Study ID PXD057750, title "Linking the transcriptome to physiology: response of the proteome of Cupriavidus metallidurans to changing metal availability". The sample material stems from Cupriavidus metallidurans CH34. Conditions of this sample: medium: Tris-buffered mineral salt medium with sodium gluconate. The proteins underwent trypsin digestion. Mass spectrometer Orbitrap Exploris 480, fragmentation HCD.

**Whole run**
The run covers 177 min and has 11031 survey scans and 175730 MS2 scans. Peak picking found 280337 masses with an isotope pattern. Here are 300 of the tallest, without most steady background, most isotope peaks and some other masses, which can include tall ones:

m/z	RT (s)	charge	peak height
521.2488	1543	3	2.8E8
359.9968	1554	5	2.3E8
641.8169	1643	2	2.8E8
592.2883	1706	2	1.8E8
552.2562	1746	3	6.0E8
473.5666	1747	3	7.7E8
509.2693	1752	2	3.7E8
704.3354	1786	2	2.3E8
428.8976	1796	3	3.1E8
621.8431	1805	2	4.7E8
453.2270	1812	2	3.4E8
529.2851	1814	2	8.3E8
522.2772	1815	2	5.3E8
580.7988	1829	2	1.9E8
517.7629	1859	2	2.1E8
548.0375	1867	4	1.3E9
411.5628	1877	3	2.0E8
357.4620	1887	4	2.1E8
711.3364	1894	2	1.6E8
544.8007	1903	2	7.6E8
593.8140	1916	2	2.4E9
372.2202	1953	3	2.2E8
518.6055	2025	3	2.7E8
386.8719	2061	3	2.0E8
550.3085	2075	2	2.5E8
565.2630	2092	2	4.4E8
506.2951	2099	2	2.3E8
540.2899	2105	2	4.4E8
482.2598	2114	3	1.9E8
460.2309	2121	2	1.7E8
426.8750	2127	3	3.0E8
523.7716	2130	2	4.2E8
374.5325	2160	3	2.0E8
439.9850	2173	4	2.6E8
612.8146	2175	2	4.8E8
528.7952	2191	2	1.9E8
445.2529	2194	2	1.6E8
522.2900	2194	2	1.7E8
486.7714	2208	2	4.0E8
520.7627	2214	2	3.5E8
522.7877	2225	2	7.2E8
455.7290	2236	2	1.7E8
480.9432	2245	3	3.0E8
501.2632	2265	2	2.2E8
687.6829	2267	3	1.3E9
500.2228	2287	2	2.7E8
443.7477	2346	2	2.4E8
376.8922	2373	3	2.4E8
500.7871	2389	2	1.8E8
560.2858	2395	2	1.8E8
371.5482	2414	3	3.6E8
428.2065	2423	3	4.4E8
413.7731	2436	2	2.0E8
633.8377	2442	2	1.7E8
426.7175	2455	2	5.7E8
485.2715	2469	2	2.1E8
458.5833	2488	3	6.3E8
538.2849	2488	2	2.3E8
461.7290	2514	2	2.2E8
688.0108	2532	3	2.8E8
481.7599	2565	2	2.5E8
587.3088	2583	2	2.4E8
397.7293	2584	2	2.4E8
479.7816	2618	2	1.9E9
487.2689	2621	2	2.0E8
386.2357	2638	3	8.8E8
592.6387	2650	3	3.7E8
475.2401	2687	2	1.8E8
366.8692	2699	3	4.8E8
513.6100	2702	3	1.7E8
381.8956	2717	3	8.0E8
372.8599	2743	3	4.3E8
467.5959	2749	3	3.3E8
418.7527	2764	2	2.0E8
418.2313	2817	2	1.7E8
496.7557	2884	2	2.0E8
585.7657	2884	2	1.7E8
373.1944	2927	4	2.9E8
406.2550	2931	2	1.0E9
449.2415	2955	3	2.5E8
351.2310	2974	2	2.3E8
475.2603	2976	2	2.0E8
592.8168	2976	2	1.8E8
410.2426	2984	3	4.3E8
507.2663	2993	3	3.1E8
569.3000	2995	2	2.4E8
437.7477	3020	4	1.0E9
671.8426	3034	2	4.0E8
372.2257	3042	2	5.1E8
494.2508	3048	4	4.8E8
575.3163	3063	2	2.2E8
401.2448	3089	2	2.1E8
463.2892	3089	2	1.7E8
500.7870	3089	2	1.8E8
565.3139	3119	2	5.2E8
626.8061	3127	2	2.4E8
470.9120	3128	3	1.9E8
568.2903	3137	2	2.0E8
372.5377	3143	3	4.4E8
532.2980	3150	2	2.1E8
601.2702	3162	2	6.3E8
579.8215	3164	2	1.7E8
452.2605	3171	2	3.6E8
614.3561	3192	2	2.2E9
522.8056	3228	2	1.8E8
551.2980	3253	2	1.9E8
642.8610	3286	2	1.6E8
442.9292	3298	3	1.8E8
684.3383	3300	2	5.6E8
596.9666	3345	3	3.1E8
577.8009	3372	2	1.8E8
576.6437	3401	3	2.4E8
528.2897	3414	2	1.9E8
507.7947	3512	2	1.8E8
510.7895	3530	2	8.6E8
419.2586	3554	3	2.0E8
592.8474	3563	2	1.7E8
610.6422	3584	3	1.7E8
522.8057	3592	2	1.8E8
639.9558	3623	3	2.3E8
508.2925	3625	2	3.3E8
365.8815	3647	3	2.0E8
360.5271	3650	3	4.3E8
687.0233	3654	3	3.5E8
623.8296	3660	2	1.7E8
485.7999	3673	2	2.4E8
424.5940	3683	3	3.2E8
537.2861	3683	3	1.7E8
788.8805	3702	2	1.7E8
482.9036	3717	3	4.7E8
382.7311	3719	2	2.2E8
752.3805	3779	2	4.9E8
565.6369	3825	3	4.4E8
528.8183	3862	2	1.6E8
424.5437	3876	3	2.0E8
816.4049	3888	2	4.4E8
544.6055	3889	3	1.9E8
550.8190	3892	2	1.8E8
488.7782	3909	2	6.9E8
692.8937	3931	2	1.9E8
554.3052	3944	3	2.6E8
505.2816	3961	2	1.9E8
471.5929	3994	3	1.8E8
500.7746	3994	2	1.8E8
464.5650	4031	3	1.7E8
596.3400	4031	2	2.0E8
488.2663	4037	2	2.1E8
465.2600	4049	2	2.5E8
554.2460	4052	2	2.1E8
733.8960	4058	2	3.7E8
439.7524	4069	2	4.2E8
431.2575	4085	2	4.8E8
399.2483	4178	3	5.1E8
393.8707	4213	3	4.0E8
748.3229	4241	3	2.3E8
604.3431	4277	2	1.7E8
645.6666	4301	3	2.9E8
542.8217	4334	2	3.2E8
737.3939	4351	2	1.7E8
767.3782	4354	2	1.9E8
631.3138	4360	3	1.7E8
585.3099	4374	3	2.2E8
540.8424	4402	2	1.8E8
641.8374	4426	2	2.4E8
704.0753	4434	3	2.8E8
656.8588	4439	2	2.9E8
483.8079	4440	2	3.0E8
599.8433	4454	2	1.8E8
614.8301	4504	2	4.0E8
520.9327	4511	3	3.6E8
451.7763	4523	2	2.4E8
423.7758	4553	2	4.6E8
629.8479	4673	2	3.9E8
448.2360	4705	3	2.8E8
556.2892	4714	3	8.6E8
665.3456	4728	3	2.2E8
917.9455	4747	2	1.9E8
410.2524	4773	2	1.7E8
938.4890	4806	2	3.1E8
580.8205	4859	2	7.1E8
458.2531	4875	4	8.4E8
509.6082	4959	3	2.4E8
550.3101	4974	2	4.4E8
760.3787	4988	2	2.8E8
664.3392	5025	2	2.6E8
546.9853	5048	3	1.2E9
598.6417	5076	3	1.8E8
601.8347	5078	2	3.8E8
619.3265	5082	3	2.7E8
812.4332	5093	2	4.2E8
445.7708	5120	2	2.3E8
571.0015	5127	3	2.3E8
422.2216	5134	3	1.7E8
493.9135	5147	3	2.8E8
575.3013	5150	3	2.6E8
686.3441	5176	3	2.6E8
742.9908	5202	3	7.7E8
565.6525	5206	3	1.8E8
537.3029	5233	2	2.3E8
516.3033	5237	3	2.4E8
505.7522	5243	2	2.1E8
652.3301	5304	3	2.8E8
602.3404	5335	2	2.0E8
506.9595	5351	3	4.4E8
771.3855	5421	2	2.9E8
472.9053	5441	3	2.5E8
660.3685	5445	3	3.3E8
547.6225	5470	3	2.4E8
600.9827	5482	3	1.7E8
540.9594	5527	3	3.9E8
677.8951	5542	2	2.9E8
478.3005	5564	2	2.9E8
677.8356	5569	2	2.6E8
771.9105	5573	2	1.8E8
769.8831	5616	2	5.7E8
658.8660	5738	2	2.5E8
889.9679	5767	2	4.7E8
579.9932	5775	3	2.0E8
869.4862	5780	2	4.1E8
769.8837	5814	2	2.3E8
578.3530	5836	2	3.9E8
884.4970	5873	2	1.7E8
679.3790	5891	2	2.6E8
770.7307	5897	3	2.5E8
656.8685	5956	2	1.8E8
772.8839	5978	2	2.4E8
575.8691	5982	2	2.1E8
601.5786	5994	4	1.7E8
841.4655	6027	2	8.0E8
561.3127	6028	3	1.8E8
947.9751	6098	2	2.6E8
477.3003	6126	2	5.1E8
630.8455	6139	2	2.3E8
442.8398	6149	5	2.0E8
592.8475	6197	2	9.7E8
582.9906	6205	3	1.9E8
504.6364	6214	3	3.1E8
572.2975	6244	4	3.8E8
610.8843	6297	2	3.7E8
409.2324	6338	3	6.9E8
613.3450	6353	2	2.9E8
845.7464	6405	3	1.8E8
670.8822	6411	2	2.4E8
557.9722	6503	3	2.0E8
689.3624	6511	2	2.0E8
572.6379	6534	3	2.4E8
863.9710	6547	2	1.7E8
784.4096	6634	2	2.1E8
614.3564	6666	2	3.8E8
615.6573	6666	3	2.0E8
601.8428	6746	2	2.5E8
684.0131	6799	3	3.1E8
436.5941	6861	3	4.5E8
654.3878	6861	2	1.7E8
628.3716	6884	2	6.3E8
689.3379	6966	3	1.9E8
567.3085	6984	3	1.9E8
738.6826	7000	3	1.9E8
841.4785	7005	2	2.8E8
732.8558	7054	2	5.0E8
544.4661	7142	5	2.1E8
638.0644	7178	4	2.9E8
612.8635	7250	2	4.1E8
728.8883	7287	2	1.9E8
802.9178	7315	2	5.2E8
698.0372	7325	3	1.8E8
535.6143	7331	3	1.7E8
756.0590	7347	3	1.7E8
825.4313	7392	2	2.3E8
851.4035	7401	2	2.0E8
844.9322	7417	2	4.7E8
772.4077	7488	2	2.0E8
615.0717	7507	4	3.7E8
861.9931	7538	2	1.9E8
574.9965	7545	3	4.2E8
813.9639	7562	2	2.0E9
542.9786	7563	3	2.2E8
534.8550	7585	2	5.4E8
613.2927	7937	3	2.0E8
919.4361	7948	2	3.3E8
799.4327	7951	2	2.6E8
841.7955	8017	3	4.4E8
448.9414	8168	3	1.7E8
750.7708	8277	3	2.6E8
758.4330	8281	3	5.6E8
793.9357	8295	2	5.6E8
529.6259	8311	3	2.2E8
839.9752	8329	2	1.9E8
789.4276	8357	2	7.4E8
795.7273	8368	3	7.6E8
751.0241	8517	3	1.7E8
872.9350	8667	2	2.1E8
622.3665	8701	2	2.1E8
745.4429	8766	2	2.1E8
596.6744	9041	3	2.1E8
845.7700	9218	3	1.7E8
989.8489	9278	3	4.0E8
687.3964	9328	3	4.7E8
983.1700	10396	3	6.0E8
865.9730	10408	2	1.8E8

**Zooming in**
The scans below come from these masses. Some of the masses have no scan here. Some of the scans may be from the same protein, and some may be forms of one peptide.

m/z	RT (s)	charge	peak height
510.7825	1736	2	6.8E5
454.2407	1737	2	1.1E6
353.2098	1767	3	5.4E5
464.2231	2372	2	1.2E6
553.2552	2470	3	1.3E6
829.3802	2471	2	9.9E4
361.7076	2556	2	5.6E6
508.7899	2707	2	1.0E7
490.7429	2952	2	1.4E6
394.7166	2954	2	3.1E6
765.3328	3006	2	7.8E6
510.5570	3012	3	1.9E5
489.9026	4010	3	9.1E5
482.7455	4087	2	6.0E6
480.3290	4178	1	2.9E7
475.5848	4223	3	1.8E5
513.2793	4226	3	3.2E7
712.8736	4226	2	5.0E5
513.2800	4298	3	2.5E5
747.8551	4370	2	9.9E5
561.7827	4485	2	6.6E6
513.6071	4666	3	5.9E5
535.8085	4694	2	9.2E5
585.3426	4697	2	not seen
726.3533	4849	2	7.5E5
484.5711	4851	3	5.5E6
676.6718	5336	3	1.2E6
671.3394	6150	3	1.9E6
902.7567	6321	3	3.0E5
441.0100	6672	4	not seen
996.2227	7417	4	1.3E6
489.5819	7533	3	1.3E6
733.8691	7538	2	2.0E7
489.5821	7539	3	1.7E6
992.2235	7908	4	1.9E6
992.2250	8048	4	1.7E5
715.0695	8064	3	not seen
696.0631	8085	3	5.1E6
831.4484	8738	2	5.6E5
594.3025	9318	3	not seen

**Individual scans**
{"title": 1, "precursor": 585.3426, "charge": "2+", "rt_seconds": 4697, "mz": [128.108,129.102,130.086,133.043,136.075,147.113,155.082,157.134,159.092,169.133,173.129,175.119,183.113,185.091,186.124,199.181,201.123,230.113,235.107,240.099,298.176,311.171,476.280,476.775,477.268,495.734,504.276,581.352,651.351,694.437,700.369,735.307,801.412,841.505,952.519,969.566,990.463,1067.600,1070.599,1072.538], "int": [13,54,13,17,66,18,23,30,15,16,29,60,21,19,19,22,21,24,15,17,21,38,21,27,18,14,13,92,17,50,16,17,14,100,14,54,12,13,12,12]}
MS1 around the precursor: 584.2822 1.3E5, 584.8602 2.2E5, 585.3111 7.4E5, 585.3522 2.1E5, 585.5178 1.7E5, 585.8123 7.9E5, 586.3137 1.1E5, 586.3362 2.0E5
Assignment: VTQFLGHIVR, 99%
Peaks accounted for:
841.505: y7
581.352: y5
175.119: y1
969.566: y8
694.437: y6
311.171: b3-H2O
173.129: a2
476.775: y8-NH3^2
230.113: int TQ
183.113: b2-H2O
201.123: b2
1070.599: y9

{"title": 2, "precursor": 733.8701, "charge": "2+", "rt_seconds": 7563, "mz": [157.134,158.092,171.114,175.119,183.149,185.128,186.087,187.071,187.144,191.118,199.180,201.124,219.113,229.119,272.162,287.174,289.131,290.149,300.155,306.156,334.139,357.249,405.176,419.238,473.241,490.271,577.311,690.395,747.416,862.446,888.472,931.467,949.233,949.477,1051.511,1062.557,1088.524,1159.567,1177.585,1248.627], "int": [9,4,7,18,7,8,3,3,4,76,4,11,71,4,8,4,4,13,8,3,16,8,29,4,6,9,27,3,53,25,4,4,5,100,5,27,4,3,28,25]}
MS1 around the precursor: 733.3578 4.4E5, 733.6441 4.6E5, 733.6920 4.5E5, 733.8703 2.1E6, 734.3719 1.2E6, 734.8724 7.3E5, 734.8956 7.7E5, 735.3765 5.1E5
Assignment: AFADISDGISALMR, 99%
Peaks accounted for:
949.477: y9
191.118: a2
219.113: b2
747.416: y7
405.176: b4
1177.585: y11
1062.557: y10
577.311: y5
862.446: y8
1248.627: y12
175.119: y1
334.139: int FAD
290.149: b3
201.124: int IS
157.134: int AL-CO
185.128: int AL
300.155: int ADI
272.162: int ISA
171.114: int GI
931.467: y9-H2O
158.092: y1-NH3
419.238: y3
229.119: int DI
289.131: y2-NH3
306.156: y2
187.071: int AD
1159.567: y11-H2O
690.395: y6

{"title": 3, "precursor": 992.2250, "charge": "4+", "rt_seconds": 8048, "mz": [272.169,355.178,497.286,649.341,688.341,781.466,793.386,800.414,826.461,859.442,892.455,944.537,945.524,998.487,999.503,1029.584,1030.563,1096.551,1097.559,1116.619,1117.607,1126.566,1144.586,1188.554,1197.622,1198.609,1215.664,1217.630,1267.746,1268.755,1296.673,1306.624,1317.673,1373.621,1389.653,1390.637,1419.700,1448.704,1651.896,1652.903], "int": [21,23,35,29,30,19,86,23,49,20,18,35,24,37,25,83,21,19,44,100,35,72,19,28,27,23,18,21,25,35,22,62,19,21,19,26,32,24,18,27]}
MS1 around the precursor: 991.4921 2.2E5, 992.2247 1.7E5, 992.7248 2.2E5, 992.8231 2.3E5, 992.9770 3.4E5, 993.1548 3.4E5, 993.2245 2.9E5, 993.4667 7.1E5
Assignment: HLVFPSTSEVYGMC[Carbamidomethyl]ADEEFDPEASPLIYGPINKPR, 90%
Peaks accounted for:
826.461: y15^2
1097.559: b10
998.487: b9
1268.755: y11+i
944.537: y8
497.286: b4
1652.903: y15+i
1267.746: y11
1448.704: b13
272.169: y2
1317.673: b12
781.466: y7
1651.896: y15

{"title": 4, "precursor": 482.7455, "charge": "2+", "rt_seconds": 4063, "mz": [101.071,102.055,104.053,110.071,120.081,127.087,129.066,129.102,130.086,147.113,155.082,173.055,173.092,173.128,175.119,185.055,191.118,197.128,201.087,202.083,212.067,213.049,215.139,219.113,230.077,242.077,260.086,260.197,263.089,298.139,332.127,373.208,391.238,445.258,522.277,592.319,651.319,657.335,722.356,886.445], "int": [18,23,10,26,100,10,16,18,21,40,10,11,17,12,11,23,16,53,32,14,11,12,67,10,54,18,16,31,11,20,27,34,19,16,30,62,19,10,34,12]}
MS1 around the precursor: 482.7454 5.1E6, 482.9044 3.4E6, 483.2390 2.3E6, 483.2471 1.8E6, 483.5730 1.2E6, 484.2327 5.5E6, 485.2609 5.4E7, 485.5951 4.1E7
Assignment: ELAEMMLK, 99%
Peaks accounted for:
215.139: a2
147.113: y1
722.356: y6
260.197: y2
522.277: y4
332.127: int AEM
102.055: a1
130.086: y1-NH3
391.238: y3
651.319: y5
129.102: y1-H2O
104.053: Imm-M

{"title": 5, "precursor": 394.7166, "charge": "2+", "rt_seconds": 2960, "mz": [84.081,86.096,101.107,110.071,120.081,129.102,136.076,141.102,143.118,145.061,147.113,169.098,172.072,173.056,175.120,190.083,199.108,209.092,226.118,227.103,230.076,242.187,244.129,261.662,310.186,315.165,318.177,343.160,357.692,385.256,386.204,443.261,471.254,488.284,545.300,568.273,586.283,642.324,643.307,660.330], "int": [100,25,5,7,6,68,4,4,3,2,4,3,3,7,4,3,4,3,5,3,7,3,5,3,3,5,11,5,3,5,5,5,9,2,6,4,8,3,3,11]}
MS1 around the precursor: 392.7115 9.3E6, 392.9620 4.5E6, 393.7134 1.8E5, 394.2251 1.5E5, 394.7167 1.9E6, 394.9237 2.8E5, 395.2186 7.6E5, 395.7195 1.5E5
Assignment: KDGVANGK, 99%
Peaks accounted for:
84.081: Imm-K-NH3
129.102: y1-H2O
318.177: y3
660.330: y7
471.254: b5
545.300: y6
226.118: b2-H2O
101.107: a1
244.129: b2
386.204: p-NH3^2
343.160: int DGVA
443.261: a5
147.113: y1
568.273: b6-NH3
643.307: y7-NH3
642.324: b7
227.103: b2-NH3
488.284: y5

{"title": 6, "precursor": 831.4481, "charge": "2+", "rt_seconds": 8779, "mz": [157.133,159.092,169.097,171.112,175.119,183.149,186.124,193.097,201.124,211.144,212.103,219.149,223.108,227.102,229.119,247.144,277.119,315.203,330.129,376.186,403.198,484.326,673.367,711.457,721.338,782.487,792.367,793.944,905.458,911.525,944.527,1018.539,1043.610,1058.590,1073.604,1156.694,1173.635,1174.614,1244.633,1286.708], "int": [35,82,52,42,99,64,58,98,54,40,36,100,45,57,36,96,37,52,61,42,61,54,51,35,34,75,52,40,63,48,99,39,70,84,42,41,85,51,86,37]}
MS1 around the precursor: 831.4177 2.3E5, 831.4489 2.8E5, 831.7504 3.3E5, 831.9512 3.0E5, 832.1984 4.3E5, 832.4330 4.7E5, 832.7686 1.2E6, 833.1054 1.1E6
Assignment: VFELDFEANLPIVR, 99%
Peaks accounted for:
219.149: a2
175.119: y1
247.144: b2
1173.635: y10
1058.590: y9
782.487: y7
484.326: y4
911.525: y8
376.186: b3
1286.708: y11
711.457: y6

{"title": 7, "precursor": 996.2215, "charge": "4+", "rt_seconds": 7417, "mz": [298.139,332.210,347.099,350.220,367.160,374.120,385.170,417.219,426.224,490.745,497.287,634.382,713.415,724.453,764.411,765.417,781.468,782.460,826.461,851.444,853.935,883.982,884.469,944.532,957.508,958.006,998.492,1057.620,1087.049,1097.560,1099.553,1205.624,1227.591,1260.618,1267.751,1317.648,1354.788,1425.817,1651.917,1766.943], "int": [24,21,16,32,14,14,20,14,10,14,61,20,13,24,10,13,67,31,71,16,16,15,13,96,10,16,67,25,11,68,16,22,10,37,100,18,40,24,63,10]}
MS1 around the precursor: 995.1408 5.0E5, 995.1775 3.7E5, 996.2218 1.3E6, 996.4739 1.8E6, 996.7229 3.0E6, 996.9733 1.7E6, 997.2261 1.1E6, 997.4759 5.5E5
Against scan 3, the neutral mass is about 15.99 Da heavier. Shared peaks include scan 3's b9, b10, b12, y7, y8, y11, y15 and y15^2.
Assignment: HLVFPSTSEVYGM[Oxidation]C[Carbamidomethyl]ADEEFDPEASPLIYGPINKPR, 90%
Peaks accounted for:
1267.751: y11
944.532: y8
826.461: y15^2
1097.560: b10
781.468: y7
998.492: b9
1651.917: y15
497.287: b4
1354.788: y12
1260.618: b11
350.220: b3
1057.620: y9
298.139: int PEA
1425.817: y13
724.453: y6
332.210: b3-H2O
385.170: int PEAS
634.382: y11^2
1317.648: b12
347.099: int C[Carbamidomethyl]AD
958.006: y17^2+i
851.444: b8-H2O
883.982: y16^2
374.120: int DEE
490.745: b9-H2O^2
713.415: y13^2
426.224: b8-H2O^2
957.508: y17^2
1766.943: y16
764.411: b7-H2O

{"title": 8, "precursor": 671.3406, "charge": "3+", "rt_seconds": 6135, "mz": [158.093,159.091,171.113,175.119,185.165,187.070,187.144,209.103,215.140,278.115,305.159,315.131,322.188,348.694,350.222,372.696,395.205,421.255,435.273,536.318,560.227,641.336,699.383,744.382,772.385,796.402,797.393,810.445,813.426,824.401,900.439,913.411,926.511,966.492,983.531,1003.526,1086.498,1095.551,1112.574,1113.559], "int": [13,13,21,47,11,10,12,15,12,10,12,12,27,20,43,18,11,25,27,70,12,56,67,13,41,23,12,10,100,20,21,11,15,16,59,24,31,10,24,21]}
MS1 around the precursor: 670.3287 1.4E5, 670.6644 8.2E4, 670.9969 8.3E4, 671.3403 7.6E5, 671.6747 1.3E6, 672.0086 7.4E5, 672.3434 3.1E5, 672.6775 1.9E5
Assignment: VIHAYGMQEGLNYTLFR, 99%
Peaks accounted for:
813.426: y6
536.318: y4
699.383: y5
983.531: y8
641.336: b6
175.119: y1
350.222: b3
772.385: b7
1086.498: b10
435.273: y3
322.188: y2
421.255: b4
1112.574: y9
796.402: y6-NH3
171.113: int GL
900.439: b8
966.492: y8-NH3
926.511: y7
209.103: int HA
744.382: a7
158.093: y1-NH3
187.144: int TL-CO
305.159: y2-NH3
315.131: int QEG
215.140: int TL
185.165: a2
278.115: int NY
187.070: int EG
1095.551: y9-NH3

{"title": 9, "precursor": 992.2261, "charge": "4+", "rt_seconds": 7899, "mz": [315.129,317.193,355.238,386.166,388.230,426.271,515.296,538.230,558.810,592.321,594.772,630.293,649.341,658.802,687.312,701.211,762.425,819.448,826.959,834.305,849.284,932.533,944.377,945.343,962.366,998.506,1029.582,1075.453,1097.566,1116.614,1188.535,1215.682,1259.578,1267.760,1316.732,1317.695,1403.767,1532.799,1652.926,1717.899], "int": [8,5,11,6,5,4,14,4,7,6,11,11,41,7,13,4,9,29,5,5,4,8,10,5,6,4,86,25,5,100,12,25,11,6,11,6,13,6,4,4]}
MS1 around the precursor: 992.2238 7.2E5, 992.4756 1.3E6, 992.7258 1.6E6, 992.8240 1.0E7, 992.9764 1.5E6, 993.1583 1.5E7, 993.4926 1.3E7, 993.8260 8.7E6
Same precursor as scan 3, but 2 min earlier. The peaks in common include scan 3's b9, b10 and y11.
Assignment: HLVFPSTSEVYGMC[Carbamidomethyl]ADEEFDPEASPLIYGPINKPR, 60%
Peaks accounted for:
1259.578: y22^2
1267.760: y11
1097.566: b10
998.506: b9

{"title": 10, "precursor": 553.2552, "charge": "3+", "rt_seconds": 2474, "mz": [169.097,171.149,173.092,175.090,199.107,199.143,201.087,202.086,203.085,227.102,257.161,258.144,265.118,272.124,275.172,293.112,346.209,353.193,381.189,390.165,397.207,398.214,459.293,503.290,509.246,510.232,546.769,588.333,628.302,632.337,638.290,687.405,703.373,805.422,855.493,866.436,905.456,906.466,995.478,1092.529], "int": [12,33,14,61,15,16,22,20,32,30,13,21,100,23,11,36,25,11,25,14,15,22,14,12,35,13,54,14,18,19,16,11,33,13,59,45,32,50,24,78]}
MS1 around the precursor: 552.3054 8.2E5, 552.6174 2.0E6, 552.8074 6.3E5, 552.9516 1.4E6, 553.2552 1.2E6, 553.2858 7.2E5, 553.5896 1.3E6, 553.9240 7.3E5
Assignment: MAAEYPEYAEEARK, 99%
Peaks accounted for:
1092.529: y9
175.090: a2
546.769: y9^2
866.436: y7
703.373: y6
203.085: b2
995.478: y8
272.124: int AAE
632.337: y5
628.302: y10^2
390.165: int EYP
503.290: y4
Probably mixed in: YESGVHQPAVEIAQK, 3+, precursor 552.62. Ions: y2 275.172, b2 293.112, y3 346.209, y4 459.293, y5 588.333, y6 687.405, y8 855.493

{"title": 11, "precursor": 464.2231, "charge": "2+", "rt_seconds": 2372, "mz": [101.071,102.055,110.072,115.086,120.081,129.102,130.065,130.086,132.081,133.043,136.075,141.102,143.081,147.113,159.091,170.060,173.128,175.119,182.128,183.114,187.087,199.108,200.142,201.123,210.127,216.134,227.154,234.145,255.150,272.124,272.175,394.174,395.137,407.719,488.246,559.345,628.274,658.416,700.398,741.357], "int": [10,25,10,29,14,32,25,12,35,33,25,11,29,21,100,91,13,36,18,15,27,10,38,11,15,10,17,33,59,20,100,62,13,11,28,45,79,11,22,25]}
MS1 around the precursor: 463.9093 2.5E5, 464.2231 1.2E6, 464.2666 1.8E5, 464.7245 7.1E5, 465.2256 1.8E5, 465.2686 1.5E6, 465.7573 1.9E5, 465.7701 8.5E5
Assignment: WIYAC[Carbamidomethyl]SK, 99%
Peaks accounted for:
272.175: a2
159.091: Imm-W
628.274: y5
394.174: y3
133.043: Imm-C(cam)
234.145: y2
129.102: y1-H2O
741.357: y6
136.075: Imm-Y
147.113: y1
395.137: int YAC[Carbamidomethyl]
130.086: y1-NH3
216.134: y2-H2O

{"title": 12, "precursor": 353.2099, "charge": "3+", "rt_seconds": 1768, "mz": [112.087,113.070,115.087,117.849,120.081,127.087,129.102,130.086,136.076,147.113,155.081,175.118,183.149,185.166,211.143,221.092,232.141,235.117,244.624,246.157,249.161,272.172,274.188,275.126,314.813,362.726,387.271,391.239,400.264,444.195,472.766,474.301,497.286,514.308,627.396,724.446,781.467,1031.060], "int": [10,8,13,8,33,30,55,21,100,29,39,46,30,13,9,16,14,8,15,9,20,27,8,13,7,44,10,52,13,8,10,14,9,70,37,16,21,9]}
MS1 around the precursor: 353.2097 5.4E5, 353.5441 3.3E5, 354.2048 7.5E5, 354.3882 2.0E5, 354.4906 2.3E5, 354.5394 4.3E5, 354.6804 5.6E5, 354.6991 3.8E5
Assignment: IYGPINKPR, 99%
Peaks accounted for:
136.076: Imm-Y
514.308: y4
391.239: y7^2
175.118: y1
362.726: y6^2
155.081: int GP
627.396: y5
127.087: int GP-CO
183.149: int PI-CO
272.172: y2
781.467: y7
249.161: a2
724.446: y6
221.092: int YG
400.264: y3
472.766: y8^2
112.087: Imm-R-NH3
497.286: y4-NH3
211.143: int PI

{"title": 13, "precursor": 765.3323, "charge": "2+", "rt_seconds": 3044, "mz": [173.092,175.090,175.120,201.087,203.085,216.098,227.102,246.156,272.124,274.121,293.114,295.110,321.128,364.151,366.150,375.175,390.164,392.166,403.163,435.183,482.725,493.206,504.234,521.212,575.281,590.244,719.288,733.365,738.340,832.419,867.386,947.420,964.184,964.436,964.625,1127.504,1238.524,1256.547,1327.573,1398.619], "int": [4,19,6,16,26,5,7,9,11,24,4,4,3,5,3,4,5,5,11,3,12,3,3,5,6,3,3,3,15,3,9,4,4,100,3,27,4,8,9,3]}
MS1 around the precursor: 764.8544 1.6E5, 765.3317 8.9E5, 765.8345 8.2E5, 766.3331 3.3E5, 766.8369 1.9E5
Against scan 10, the neutral mass is about 128.09 Da lighter. Recurring here: scan 10's b2. Shifted by that mass: scan 10's y5 to 504.234 (y4 here), y6 to 575.281 (y5 here), y7 to 738.340 (y6 here), y8 to 867.386 (y7 here), y9 to 964.436 (y8 here).
Assignment: MAAEYPEYAEEAR, 99%
Peaks accounted for:
964.436: y8
1127.504: y9
203.085: b2
274.121: b3
175.090: a2
201.087: int AE
738.340: y6
482.725: y8^2
272.124: int AAE
403.163: b4
1327.573: y11
867.386: y7
246.156: y2
1256.547: y10
227.102: int PE
175.120: y1
575.281: y5
390.164: int EYP
364.151: int AEY
947.420: y8-NH3
293.114: int EY
1238.524: y10-H2O
173.092: int AE-CO
590.244: int PEYAE
1398.619: y12
504.234: y4
719.288: int PEYAEE

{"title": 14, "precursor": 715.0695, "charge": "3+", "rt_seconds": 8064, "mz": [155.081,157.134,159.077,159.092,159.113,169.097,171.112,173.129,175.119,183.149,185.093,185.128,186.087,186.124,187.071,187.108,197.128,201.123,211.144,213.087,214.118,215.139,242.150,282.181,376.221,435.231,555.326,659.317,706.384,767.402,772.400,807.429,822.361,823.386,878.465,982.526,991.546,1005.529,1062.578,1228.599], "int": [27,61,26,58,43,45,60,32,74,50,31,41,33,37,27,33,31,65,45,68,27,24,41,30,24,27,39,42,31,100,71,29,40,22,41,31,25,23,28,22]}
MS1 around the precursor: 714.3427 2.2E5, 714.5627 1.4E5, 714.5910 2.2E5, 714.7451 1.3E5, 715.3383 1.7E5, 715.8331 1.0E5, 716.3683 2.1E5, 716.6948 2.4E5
Assignment: K[Carbamidomethyl]C[Carbamidomethyl]DVVLPLVAIATPATYVR, 80%; alternatively [Carbamidomethyl]-KC[Carbamidomethyl]DVVLPLVAIATPATYVR, 5%
Fragments explained for the first candidate:
175.119: y1
772.400: b6
659.317: b5
878.465: y8
706.384: y6
982.526: b8
807.429: y7
1062.578: y10
435.231: b7^2
991.546: y9

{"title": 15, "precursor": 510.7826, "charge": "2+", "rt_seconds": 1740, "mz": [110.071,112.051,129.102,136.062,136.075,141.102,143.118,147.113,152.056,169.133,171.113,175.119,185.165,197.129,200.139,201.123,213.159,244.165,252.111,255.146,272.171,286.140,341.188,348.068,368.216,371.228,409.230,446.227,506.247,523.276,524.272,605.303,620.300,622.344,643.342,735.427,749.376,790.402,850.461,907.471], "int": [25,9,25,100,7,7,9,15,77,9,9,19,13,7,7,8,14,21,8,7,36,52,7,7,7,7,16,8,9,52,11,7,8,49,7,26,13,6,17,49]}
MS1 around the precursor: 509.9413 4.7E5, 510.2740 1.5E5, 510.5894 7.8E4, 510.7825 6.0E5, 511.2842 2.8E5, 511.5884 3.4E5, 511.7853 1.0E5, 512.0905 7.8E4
Assignment: LGDLVNHPR, 99%
Peaks accounted for:
523.276: y4
286.140: b3
907.471: y8
622.344: y5
272.171: y2
735.427: y6
110.071: Imm-H
175.119: y1
850.461: y7
409.230: y3
213.159: int LV
185.165: int LV-CO
171.113: b2
506.247: y4-NH3
143.118: a2
252.111: int NH
255.146: y2-NH3
368.216: y6^2

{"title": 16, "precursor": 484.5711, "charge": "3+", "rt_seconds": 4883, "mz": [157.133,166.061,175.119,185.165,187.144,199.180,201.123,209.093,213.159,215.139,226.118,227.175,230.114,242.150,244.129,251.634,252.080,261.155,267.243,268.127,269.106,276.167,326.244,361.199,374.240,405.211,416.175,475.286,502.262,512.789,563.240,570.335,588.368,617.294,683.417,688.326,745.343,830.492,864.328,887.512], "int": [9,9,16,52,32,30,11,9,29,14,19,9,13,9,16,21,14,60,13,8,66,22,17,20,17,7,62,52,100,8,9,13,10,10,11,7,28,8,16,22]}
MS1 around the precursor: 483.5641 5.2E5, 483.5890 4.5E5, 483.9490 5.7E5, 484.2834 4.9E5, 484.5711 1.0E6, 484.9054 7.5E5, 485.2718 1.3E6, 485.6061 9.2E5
Assignment: MHFFEGDITINK, 99%
Peaks accounted for:
269.106: b2
416.175: b3
261.155: y2
475.286: y4
374.240: y3
244.129: y2-NH3
864.328: b7
588.368: y5
563.240: b4
Probably mixed in: VILVGNLGADPETR, 3+, precursor 485.27. Ions: y1 175.119, b2 213.159, y2 276.167, b3 326.244, y3 405.211, y4 502.262, y6 688.326, y7 745.343

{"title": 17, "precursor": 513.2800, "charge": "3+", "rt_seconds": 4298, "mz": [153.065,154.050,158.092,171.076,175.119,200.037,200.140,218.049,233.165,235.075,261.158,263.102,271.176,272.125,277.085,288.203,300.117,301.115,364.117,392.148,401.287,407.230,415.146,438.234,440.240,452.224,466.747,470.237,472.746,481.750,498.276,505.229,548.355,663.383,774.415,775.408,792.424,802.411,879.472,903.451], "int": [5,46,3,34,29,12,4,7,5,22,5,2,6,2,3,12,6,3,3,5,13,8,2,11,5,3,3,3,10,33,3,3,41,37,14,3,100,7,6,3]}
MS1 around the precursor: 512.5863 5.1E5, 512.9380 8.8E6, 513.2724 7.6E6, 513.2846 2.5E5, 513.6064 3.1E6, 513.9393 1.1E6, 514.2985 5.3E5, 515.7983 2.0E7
Assignment: IFNIGNPGNIHSVR, 90%
Peaks accounted for:
175.119: y1
879.472: y8
440.240: y8^2
233.165: a2
261.158: b2
158.092: y1-NH3
498.276: y4
Probably mixed in: SM[Oxidation]EDFLIR, 2+, precursor 513.75. Ions: b2 235.075, y2 288.203, b3 364.117, y3 401.287, y4 548.355, y5 663.383, y6 792.424

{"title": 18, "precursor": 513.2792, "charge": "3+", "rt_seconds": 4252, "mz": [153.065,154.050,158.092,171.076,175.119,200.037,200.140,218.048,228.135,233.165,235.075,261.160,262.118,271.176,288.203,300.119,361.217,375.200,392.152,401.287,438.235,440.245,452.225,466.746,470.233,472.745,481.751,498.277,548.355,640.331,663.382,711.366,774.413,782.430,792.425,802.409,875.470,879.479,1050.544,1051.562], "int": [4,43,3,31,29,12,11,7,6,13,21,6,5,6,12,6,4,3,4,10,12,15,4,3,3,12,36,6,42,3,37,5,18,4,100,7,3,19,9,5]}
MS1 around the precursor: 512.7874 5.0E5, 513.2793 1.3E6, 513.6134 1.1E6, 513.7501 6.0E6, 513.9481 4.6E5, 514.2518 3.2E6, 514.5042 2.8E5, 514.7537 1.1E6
Same precursor as scan 17. The peaks in common include scan 17's b2, y1, y4, y8 and y8^2.
Assignment: IFNIGNPGNIHSVR, 99%
Peaks accounted for:
175.119: y1
879.479: y8
440.245: y8^2
233.165: a2
1050.544: y10
261.160: b2
498.277: y4
782.430: y7
361.217: y3
375.200: b3
158.092: y1-NH3
Probably mixed in: SM[Oxidation]EDFLIR, 2+, precursor 513.75. Ions: b2 235.075, y2 288.203, y3 401.287, y4 548.355, y5 663.382, y6 792.425

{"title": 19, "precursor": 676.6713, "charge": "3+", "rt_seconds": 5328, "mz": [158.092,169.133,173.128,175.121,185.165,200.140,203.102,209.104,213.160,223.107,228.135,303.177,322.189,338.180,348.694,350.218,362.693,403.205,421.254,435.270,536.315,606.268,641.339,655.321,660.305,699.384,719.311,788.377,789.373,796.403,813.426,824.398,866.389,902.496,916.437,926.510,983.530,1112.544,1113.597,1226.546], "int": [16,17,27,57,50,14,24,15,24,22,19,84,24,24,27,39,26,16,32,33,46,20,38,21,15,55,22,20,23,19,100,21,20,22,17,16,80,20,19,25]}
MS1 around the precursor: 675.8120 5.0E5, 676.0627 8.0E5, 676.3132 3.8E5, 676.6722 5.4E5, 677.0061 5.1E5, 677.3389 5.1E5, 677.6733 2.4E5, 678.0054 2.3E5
Relative to scan 8, the neutral mass is about 15.99 Da heavier. Shared peaks include that scan's y1, y2, y3, y4, y5, y6, y7 and y8. Shifted by that mass: scan 8's b7 to 788.377, b8 to 916.437.
Assignment: VIHAYGM[Oxidation]QEGLNYTLFR, 99%
Peaks accounted for:
813.426: y6
983.530: y8
175.121: y1
699.384: y5
185.165: a2
536.315: y4
350.218: b3
641.339: b6
435.270: y3
421.254: b4
213.160: b2
322.189: y2
788.377: b7
796.403: y6-NH3
228.135: int LN
916.437: b8
158.092: y1-NH3
926.510: y7
209.104: int HA
200.140: int LN-CO

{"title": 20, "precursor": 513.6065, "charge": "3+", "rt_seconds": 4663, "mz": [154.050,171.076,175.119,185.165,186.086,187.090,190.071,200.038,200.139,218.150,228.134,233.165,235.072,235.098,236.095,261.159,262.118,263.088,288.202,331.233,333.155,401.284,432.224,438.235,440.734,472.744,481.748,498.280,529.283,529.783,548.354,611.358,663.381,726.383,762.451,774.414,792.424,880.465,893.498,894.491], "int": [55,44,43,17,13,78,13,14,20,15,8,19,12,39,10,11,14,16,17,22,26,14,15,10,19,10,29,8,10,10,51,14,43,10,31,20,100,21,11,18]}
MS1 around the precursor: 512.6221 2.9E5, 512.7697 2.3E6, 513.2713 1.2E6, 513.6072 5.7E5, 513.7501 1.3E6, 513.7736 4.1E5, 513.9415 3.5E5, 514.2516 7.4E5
Compared with scan 17, the neutral mass is about 0.98 Da heavier. The peaks in common include that scan's b2, y1 and y4. Moved by the same mass, divided by the ion's charge: scan 17's y8 to 880.465, y8^2 to 440.734.
Assignment: IFNIGNPGN[Deamidated]IHSVR, 85%
Peaks accounted for:
175.119: y1
880.465: y8
440.734: y8^2
233.165: a2
432.224: y8-NH3^2
611.358: y5
261.159: b2
726.383: y6
498.280: y4

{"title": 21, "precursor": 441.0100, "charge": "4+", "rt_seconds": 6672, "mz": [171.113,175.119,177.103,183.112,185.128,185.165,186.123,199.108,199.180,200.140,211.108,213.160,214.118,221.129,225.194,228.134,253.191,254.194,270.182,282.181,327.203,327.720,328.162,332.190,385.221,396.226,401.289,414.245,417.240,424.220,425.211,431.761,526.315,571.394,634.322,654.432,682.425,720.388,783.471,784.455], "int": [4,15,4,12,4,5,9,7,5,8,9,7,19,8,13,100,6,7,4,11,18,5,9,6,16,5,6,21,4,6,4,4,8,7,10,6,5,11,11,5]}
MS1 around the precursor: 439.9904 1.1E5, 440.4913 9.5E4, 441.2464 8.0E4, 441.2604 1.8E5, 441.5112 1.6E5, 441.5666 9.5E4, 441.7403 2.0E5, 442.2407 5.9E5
Assignment: VLILGIN[Deamidated]GFIGHHLTR, 70%
Peaks accounted for:
175.119: y1
720.388: y6
186.123: y3-H2O^2
526.315: y4
213.160: b2
332.190: y5^2
185.165: a2
417.240: y7^2

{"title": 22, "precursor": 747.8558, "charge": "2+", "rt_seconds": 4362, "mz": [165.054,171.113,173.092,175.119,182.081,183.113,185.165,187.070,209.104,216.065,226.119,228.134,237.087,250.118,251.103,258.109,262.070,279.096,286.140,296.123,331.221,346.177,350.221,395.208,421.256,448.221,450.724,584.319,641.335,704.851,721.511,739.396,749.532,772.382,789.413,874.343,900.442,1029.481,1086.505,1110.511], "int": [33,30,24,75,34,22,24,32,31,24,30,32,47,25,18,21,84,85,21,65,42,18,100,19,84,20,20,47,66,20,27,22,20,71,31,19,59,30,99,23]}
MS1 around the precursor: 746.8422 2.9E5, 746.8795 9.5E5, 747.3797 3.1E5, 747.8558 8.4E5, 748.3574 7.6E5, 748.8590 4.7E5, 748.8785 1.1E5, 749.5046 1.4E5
Relative to scan 8, this peptide measures about 517.30 Da lighter. Shared peaks include that scan's b3, b4, b6, b7, b8 and b10. Moved by the same mass: scan 8's y5 to 182.081 (y1 here), y6 to 296.123 (y2 here).
Assignment: VIHAYGMQEGLNY, 99%
Peaks accounted for:
350.221: b3
1086.505: b10
279.096: y2-NH3
421.256: b4
772.382: b7
641.335: b6
296.123: y2
900.442: b8
584.319: b5
182.081: y1
187.070: int EG
228.134: int LN
209.104: int HA
171.113: int GL
1029.481: b9
185.165: a2
258.109: int QE
450.724: b8^2
448.221: y4-H2O

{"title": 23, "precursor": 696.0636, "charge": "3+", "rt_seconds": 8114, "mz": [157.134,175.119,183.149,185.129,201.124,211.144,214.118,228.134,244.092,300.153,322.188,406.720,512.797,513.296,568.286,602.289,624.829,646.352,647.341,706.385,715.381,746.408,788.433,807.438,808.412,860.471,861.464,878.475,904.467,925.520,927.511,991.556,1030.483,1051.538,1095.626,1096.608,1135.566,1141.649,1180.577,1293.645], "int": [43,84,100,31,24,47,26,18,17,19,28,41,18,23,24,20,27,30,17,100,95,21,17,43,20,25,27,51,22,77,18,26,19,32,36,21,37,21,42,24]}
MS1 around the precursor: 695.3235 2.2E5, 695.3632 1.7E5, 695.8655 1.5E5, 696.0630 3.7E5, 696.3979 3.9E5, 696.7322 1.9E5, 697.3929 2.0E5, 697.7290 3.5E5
Assignment: KC[Carbamidomethyl]DVVLPLVAIATPATYVR, 99%
Peaks accounted for:
706.385: y6
183.149: int LP-CO
715.381: b6
175.119: y1
925.520: b8
878.475: y8
211.144: int LP
807.438: y7
157.134: int AI-CO
406.720: b7^2
1095.626: b10
185.129: int AI
991.556: y9
860.471: y8-H2O
512.797: b9^2

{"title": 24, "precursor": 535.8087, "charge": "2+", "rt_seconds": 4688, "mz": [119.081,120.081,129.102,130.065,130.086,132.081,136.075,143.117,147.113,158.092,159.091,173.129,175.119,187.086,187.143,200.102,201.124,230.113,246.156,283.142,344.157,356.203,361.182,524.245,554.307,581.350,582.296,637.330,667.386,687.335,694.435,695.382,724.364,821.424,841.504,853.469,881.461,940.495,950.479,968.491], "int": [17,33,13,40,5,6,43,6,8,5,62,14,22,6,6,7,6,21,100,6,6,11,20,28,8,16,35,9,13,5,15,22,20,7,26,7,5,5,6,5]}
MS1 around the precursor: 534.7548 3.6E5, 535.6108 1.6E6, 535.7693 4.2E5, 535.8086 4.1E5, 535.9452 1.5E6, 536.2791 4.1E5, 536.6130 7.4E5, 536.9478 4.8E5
Relative to scan 1, this peptide measures about 99.07 Da lighter. Shared peaks include that scan's y1, y5, y6 and y7.
Assignment: TQFLGHIVR, 99%
Peaks accounted for:
120.081: Imm-F
841.504: y7
175.119: y1
230.113: b2
581.350: y5
694.435: y6
158.092: y1-NH3

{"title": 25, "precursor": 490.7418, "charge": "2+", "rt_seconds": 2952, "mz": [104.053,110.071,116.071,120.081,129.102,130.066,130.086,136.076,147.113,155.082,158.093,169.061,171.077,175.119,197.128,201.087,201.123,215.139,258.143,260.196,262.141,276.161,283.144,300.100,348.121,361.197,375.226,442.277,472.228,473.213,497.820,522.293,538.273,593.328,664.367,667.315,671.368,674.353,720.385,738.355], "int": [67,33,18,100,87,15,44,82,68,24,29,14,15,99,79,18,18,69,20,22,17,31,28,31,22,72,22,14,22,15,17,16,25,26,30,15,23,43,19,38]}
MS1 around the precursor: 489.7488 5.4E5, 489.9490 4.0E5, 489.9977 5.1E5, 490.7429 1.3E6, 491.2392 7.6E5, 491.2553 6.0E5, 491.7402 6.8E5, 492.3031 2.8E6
Compared with scan 4, this peptide measures about 15.99 Da heavier. Recurring here: scan 4's y1 and y2. Shifted by that mass: scan 4's y4 to 538.273, y5 to 667.315, y6 to 738.355.
Assignment: ELAEM[Oxidation]MLK, 50%; alternatively ELAEMM[Oxidation]LK, 50%
Fragments explained for the first candidate:
129.102: y1-H2O
215.139: a2
147.113: y1
104.053: Imm-M
130.086: y1-NH3
674.353: y6-CH4SO
738.355: y6
538.273: y4
260.196: y2
348.121: int AEM[Oxidation]
667.315: y5
Probably mixed in: EGMAAFVEK, 2+, precursor 491.24. Ions: y3 375.226, y4 522.293, y5 593.328, y6 664.367

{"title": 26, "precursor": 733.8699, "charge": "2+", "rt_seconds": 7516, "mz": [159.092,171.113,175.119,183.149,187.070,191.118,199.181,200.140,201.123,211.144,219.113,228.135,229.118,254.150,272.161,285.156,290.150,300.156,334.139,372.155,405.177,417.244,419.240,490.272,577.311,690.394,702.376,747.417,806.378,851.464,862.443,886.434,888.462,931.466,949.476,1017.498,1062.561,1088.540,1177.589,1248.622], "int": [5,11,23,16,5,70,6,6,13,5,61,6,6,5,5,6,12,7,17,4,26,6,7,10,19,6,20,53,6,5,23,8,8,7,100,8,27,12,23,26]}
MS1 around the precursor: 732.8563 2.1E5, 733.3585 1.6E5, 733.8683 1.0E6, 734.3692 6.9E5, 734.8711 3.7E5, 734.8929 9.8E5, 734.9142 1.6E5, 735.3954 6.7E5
Same precursor as scan 2. The peaks in common include that scan's y5, y6, y7, y8, y9, y10, y11 and y12.
Assignment: AFADISDGISALMR, 99%
Peaks accounted for:
949.476: y9
191.118: a2
219.113: b2
747.417: y7
1062.561: y10
405.177: b4
1248.622: y12
862.443: y8
1177.589: y11
175.119: y1
577.311: y5
334.139: int FAD
201.123: int IS
290.150: b3
171.113: int GI
300.156: int ADI
931.466: y9-H2O
419.240: y3
229.118: int DI
690.394: y6
272.161: int ISA
254.150: int ISA-H2O
187.070: int AD

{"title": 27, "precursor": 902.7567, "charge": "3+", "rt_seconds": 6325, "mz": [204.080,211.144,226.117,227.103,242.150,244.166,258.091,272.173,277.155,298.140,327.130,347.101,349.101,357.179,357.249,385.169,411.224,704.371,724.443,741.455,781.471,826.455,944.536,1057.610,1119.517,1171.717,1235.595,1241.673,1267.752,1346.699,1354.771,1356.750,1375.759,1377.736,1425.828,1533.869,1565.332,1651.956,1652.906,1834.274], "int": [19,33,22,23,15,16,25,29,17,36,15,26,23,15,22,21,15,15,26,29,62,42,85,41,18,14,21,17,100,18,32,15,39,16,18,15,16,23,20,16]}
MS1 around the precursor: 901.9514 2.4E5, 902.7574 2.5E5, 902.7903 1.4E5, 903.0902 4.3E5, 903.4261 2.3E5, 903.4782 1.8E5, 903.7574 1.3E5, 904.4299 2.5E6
Relative to scan 3, this peptide measures about 1259.62 Da lighter. Shared peaks include that scan's y2, y7, y8, y11 and y15^2.
Assignment: GMC[Carbamidomethyl]ADEEFDPEASPLIYGPINKPR, 90%
Peaks accounted for:
1267.752: y11
944.536: y8
781.471: y7
826.455: y15^2
1057.610: y9
298.140: int PEA
211.144: int PL
1354.771: y12
272.173: y2
347.101: int C[Carbamidomethyl]AD
724.443: y6
349.101: b3
227.103: int PE
385.169: int PEAS
1425.828: y13
277.155: int IY

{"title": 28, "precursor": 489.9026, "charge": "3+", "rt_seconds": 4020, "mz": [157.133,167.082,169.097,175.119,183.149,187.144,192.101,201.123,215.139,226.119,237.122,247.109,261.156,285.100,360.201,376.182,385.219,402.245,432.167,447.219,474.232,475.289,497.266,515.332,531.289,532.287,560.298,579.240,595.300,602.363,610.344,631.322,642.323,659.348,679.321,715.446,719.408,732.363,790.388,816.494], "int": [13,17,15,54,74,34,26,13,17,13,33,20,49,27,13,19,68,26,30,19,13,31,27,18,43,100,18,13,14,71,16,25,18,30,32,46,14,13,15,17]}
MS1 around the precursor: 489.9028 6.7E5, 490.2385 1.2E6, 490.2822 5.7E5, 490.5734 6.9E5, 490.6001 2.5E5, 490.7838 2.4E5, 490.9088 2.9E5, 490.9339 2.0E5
Relative to scan 16, the neutral mass is about 15.99 Da heavier. Shared peaks include that scan's y2 and y4. Moved by the same mass: that scan's b2 to 285.100, b3 to 432.167, b4 to 579.240.
Assignment: M[Oxidation]HFFEGDITINK, 90%
Peaks accounted for:
261.156: y2
475.289: y4
432.167: b3
285.100: b2
579.240: b4

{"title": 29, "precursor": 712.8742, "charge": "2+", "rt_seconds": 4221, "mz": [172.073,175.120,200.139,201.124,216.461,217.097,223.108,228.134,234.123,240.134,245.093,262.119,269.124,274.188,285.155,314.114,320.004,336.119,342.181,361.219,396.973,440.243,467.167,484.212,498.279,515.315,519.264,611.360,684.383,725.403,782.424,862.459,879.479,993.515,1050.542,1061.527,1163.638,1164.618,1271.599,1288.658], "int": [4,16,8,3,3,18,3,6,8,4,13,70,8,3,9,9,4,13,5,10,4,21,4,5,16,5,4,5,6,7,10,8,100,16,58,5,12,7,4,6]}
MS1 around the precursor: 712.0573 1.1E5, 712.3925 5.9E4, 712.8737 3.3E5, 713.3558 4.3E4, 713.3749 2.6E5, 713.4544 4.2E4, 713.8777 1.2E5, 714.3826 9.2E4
Against scan 18, the neutral mass is about 113.08 Da lighter. The two peak together, so the shorter may have broken off the longer in the ion source. Shared peaks include that scan's y1, y3, y4, y7, y8, y8^2 and y10. Moved by the same mass: scan 18's b3 to 262.119 (b2 here).
Assignment: FNIGNPGNIHSVR, 99%
Peaks accounted for:
879.479: y8
262.119: b2
1050.542: y10
440.243: y8^2
993.515: y9
498.279: y4
175.120: y1
245.093: b2-NH3
1163.638: y11
361.219: y3
782.424: y7
285.155: int NIG
234.123: a2
200.139: int NI-CO
862.459: y8-NH3
269.124: int GNP
725.403: y6
228.134: int NI
611.360: y5
519.264: int PGNIH
172.073: int GN
274.188: y2

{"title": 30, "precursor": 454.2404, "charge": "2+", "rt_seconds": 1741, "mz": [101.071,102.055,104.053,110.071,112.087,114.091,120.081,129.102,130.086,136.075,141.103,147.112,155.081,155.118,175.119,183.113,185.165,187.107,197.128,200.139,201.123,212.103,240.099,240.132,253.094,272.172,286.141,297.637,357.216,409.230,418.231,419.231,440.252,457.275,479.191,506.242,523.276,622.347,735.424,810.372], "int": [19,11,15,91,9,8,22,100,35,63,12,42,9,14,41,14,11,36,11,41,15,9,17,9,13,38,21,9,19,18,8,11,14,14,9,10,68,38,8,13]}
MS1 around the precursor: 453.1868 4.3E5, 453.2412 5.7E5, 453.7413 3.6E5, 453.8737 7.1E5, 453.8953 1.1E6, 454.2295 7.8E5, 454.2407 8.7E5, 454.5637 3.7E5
Relative to scan 15, this peptide measures about 113.08 Da lighter. The two peak together, so the shorter may have broken off the longer in the ion source. Recurring here: scan 15's y1, y2, y3, y4, y5 and y6.
Assignment: GDLVNHPR, 99%
Peaks accounted for:
110.071: Imm-H
523.276: y4
175.119: y1
622.347: y5
272.172: y2
286.141: b3
409.230: y3
506.242: y4-NH3
112.087: Imm-R-NH3
735.424: y6

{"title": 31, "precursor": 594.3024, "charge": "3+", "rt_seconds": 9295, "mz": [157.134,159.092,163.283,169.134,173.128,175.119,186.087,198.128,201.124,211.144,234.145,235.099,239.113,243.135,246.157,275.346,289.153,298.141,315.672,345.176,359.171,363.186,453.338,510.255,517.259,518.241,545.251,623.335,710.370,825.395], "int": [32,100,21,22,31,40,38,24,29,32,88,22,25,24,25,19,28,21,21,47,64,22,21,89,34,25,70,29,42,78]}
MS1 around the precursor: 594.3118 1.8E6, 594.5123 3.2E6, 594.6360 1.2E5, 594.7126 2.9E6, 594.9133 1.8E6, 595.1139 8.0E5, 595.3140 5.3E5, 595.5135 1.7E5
Assignment: PFNWIGAGLDSIFESK, 99%
Peaks accounted for:
159.092: Imm-W
510.255: y4
234.145: y2
825.395: y7
545.251: b4
359.171: b3
345.176: y3-H2O
710.370: y6
186.087: int GAG
173.128: int SI-CO
623.335: y5
201.124: int SI
363.186: y3

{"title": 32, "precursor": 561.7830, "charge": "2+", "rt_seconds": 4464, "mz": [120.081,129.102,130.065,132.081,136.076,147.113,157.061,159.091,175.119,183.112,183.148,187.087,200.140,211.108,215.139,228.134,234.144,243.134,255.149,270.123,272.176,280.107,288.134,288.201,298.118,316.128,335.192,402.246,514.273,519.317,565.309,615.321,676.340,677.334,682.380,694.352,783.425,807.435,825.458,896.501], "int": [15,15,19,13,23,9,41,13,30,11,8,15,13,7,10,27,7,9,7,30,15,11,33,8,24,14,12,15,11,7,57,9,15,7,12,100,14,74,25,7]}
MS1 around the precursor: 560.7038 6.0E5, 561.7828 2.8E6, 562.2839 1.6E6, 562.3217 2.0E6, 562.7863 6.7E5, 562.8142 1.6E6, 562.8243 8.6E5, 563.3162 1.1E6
Assignment: EWIEYNIR, 99%
Peaks accounted for:
694.352: y5
807.435: y6
565.309: y4
288.134: a2
175.119: y1
298.118: b2-H2O
136.076: Imm-Y
402.246: y3
676.340: y5-H2O
316.128: b2
159.091: Imm-W
215.139: int IE-CO
243.134: int IE
288.201: y2
Probably mixed in: LNLTYAITSK, 2+, precursor 562.32. Ions: y1 147.113, b2 228.134, y2 234.144, y3 335.192, y5 519.317, y6 682.380, y7 783.425

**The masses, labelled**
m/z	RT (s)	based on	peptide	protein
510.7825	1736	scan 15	LGDLVNHPR	UDP-glucuronate decarboxylase U (Q1LDT7)
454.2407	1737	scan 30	GDLVNHPR	UDP-glucuronate decarboxylase U (Q1LDT7)
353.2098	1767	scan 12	IYGPINKPR	UDP-glucuronate decarboxylase U (Q1LDT7)
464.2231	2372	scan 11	WIYAC[Carbamidomethyl]SK	UDP-glucuronate decarboxylase U (Q1LDT7)
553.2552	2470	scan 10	MAAEYPEYAEEARK	UDP-glucuronate decarboxylase U (Q1LDT7)
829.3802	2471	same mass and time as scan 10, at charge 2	MAAEYPEYAEEARK	UDP-glucuronate decarboxylase U (Q1LDT7)
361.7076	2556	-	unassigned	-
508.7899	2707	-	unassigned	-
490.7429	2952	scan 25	ELAEM[Oxidation]MLK (site uncertain)	UDP-glucuronate decarboxylase U (Q1LDT7)
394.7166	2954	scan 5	KDGVANGK	UDP-glucuronate decarboxylase U (Q1LDT7)
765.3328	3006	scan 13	MAAEYPEYAEEAR	UDP-glucuronate decarboxylase U (Q1LDT7)
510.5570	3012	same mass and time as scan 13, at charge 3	MAAEYPEYAEEAR	UDP-glucuronate decarboxylase U (Q1LDT7)
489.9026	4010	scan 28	M[Oxidation]HFFEGDITINK	UDP-glucuronate decarboxylase U (Q1LDT7)
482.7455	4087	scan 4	ELAEMMLK	UDP-glucuronate decarboxylase U (Q1LDT7)
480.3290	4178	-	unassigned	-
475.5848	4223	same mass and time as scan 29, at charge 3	FNIGNPGNIHSVR	UDP-glucuronate decarboxylase U (Q1LDT7)
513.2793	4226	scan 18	IFNIGNPGNIHSVR	UDP-glucuronate decarboxylase U (Q1LDT7)
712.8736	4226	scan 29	FNIGNPGNIHSVR	UDP-glucuronate decarboxylase U (Q1LDT7)
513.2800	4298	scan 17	IFNIGNPGNIHSVR	UDP-glucuronate decarboxylase U (Q1LDT7)
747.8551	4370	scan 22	VIHAYGMQEGLNY	UDP-glucuronate decarboxylase U (Q1LDT7)
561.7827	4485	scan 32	EWIEYNIR	UDP-glucuronate decarboxylase U (Q1LDT7)
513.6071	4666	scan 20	IFNIGNPGN[Deamidated]IHSVR	UDP-glucuronate decarboxylase U (Q1LDT7)
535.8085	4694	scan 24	TQFLGHIVR	UDP-glucuronate decarboxylase U (Q1LDT7)
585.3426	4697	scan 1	VTQFLGHIVR	UDP-glucuronate decarboxylase U (Q1LDT7)
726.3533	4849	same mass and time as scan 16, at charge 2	MHFFEGDITINK	UDP-glucuronate decarboxylase U (Q1LDT7)
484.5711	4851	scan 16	MHFFEGDITINK	UDP-glucuronate decarboxylase U (Q1LDT7)
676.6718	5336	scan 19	VIHAYGM[Oxidation]QEGLNYTLFR	UDP-glucuronate decarboxylase U (Q1LDT7)
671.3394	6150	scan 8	VIHAYGMQEGLNYTLFR	UDP-glucuronate decarboxylase U (Q1LDT7)
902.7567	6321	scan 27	GMC[Carbamidomethyl]ADEEFDPEASPLIYGPINKPR	UDP-glucuronate decarboxylase U (Q1LDT7)
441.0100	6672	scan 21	VLILGIN[Deamidated]GFIGHHLTR (uncertain)	UDP-glucuronate decarboxylase U (Q1LDT7), if the peptide is right
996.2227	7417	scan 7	HLVFPSTSEVYGM[Oxidation]C[Carbamidomethyl]ADEEFDPEASPLIYGPINKPR	UDP-glucuronate decarboxylase U (Q1LDT7)
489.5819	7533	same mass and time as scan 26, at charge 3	AFADISDGISALMR	UDP-glucuronate decarboxylase U (Q1LDT7)
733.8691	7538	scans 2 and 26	AFADISDGISALMR	UDP-glucuronate decarboxylase U (Q1LDT7)
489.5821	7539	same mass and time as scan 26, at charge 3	AFADISDGISALMR	UDP-glucuronate decarboxylase U (Q1LDT7)
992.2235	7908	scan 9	HLVFPSTSEVYGMC[Carbamidomethyl]ADEEFDPEASPLIYGPINKPR (uncertain)	UDP-glucuronate decarboxylase U (Q1LDT7), if the peptide is right
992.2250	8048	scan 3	HLVFPSTSEVYGMC[Carbamidomethyl]ADEEFDPEASPLIYGPINKPR	UDP-glucuronate decarboxylase U (Q1LDT7)
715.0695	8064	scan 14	K[Carbamidomethyl]C[Carbamidomethyl]DVVLPLVAIATPATYVR (site uncertain)	UDP-glucuronate decarboxylase U (Q1LDT7)
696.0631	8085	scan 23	KC[Carbamidomethyl]DVVLPLVAIATPATYVR	UDP-glucuronate decarboxylase U (Q1LDT7)
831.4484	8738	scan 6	VFELDFEANLPIVR	UDP-glucuronate decarboxylase U (Q1LDT7)
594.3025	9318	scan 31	PFNWIGAGLDSIFESK	UDP-glucuronate decarboxylase U (Q1LDT7)

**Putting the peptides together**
- Scans 1, 2, 3, 4, 5, 6, 7, 8, 10, 11, 12, 13, 14, 15, 16, 17, 18, 19, 20, 22, 23, 24, 25, 26, 27, 28, 29, 30, 31 and 32: 22 peptides of UDP-glucuronate decarboxylase U (Rmet_4827, Q1LDT7). These scans cover residues 41-88, 93-106, 114-155, 161-193, 200-209, 224-237 and 242-285 of its 352 residues. Scans 9 and 21 may belong here too.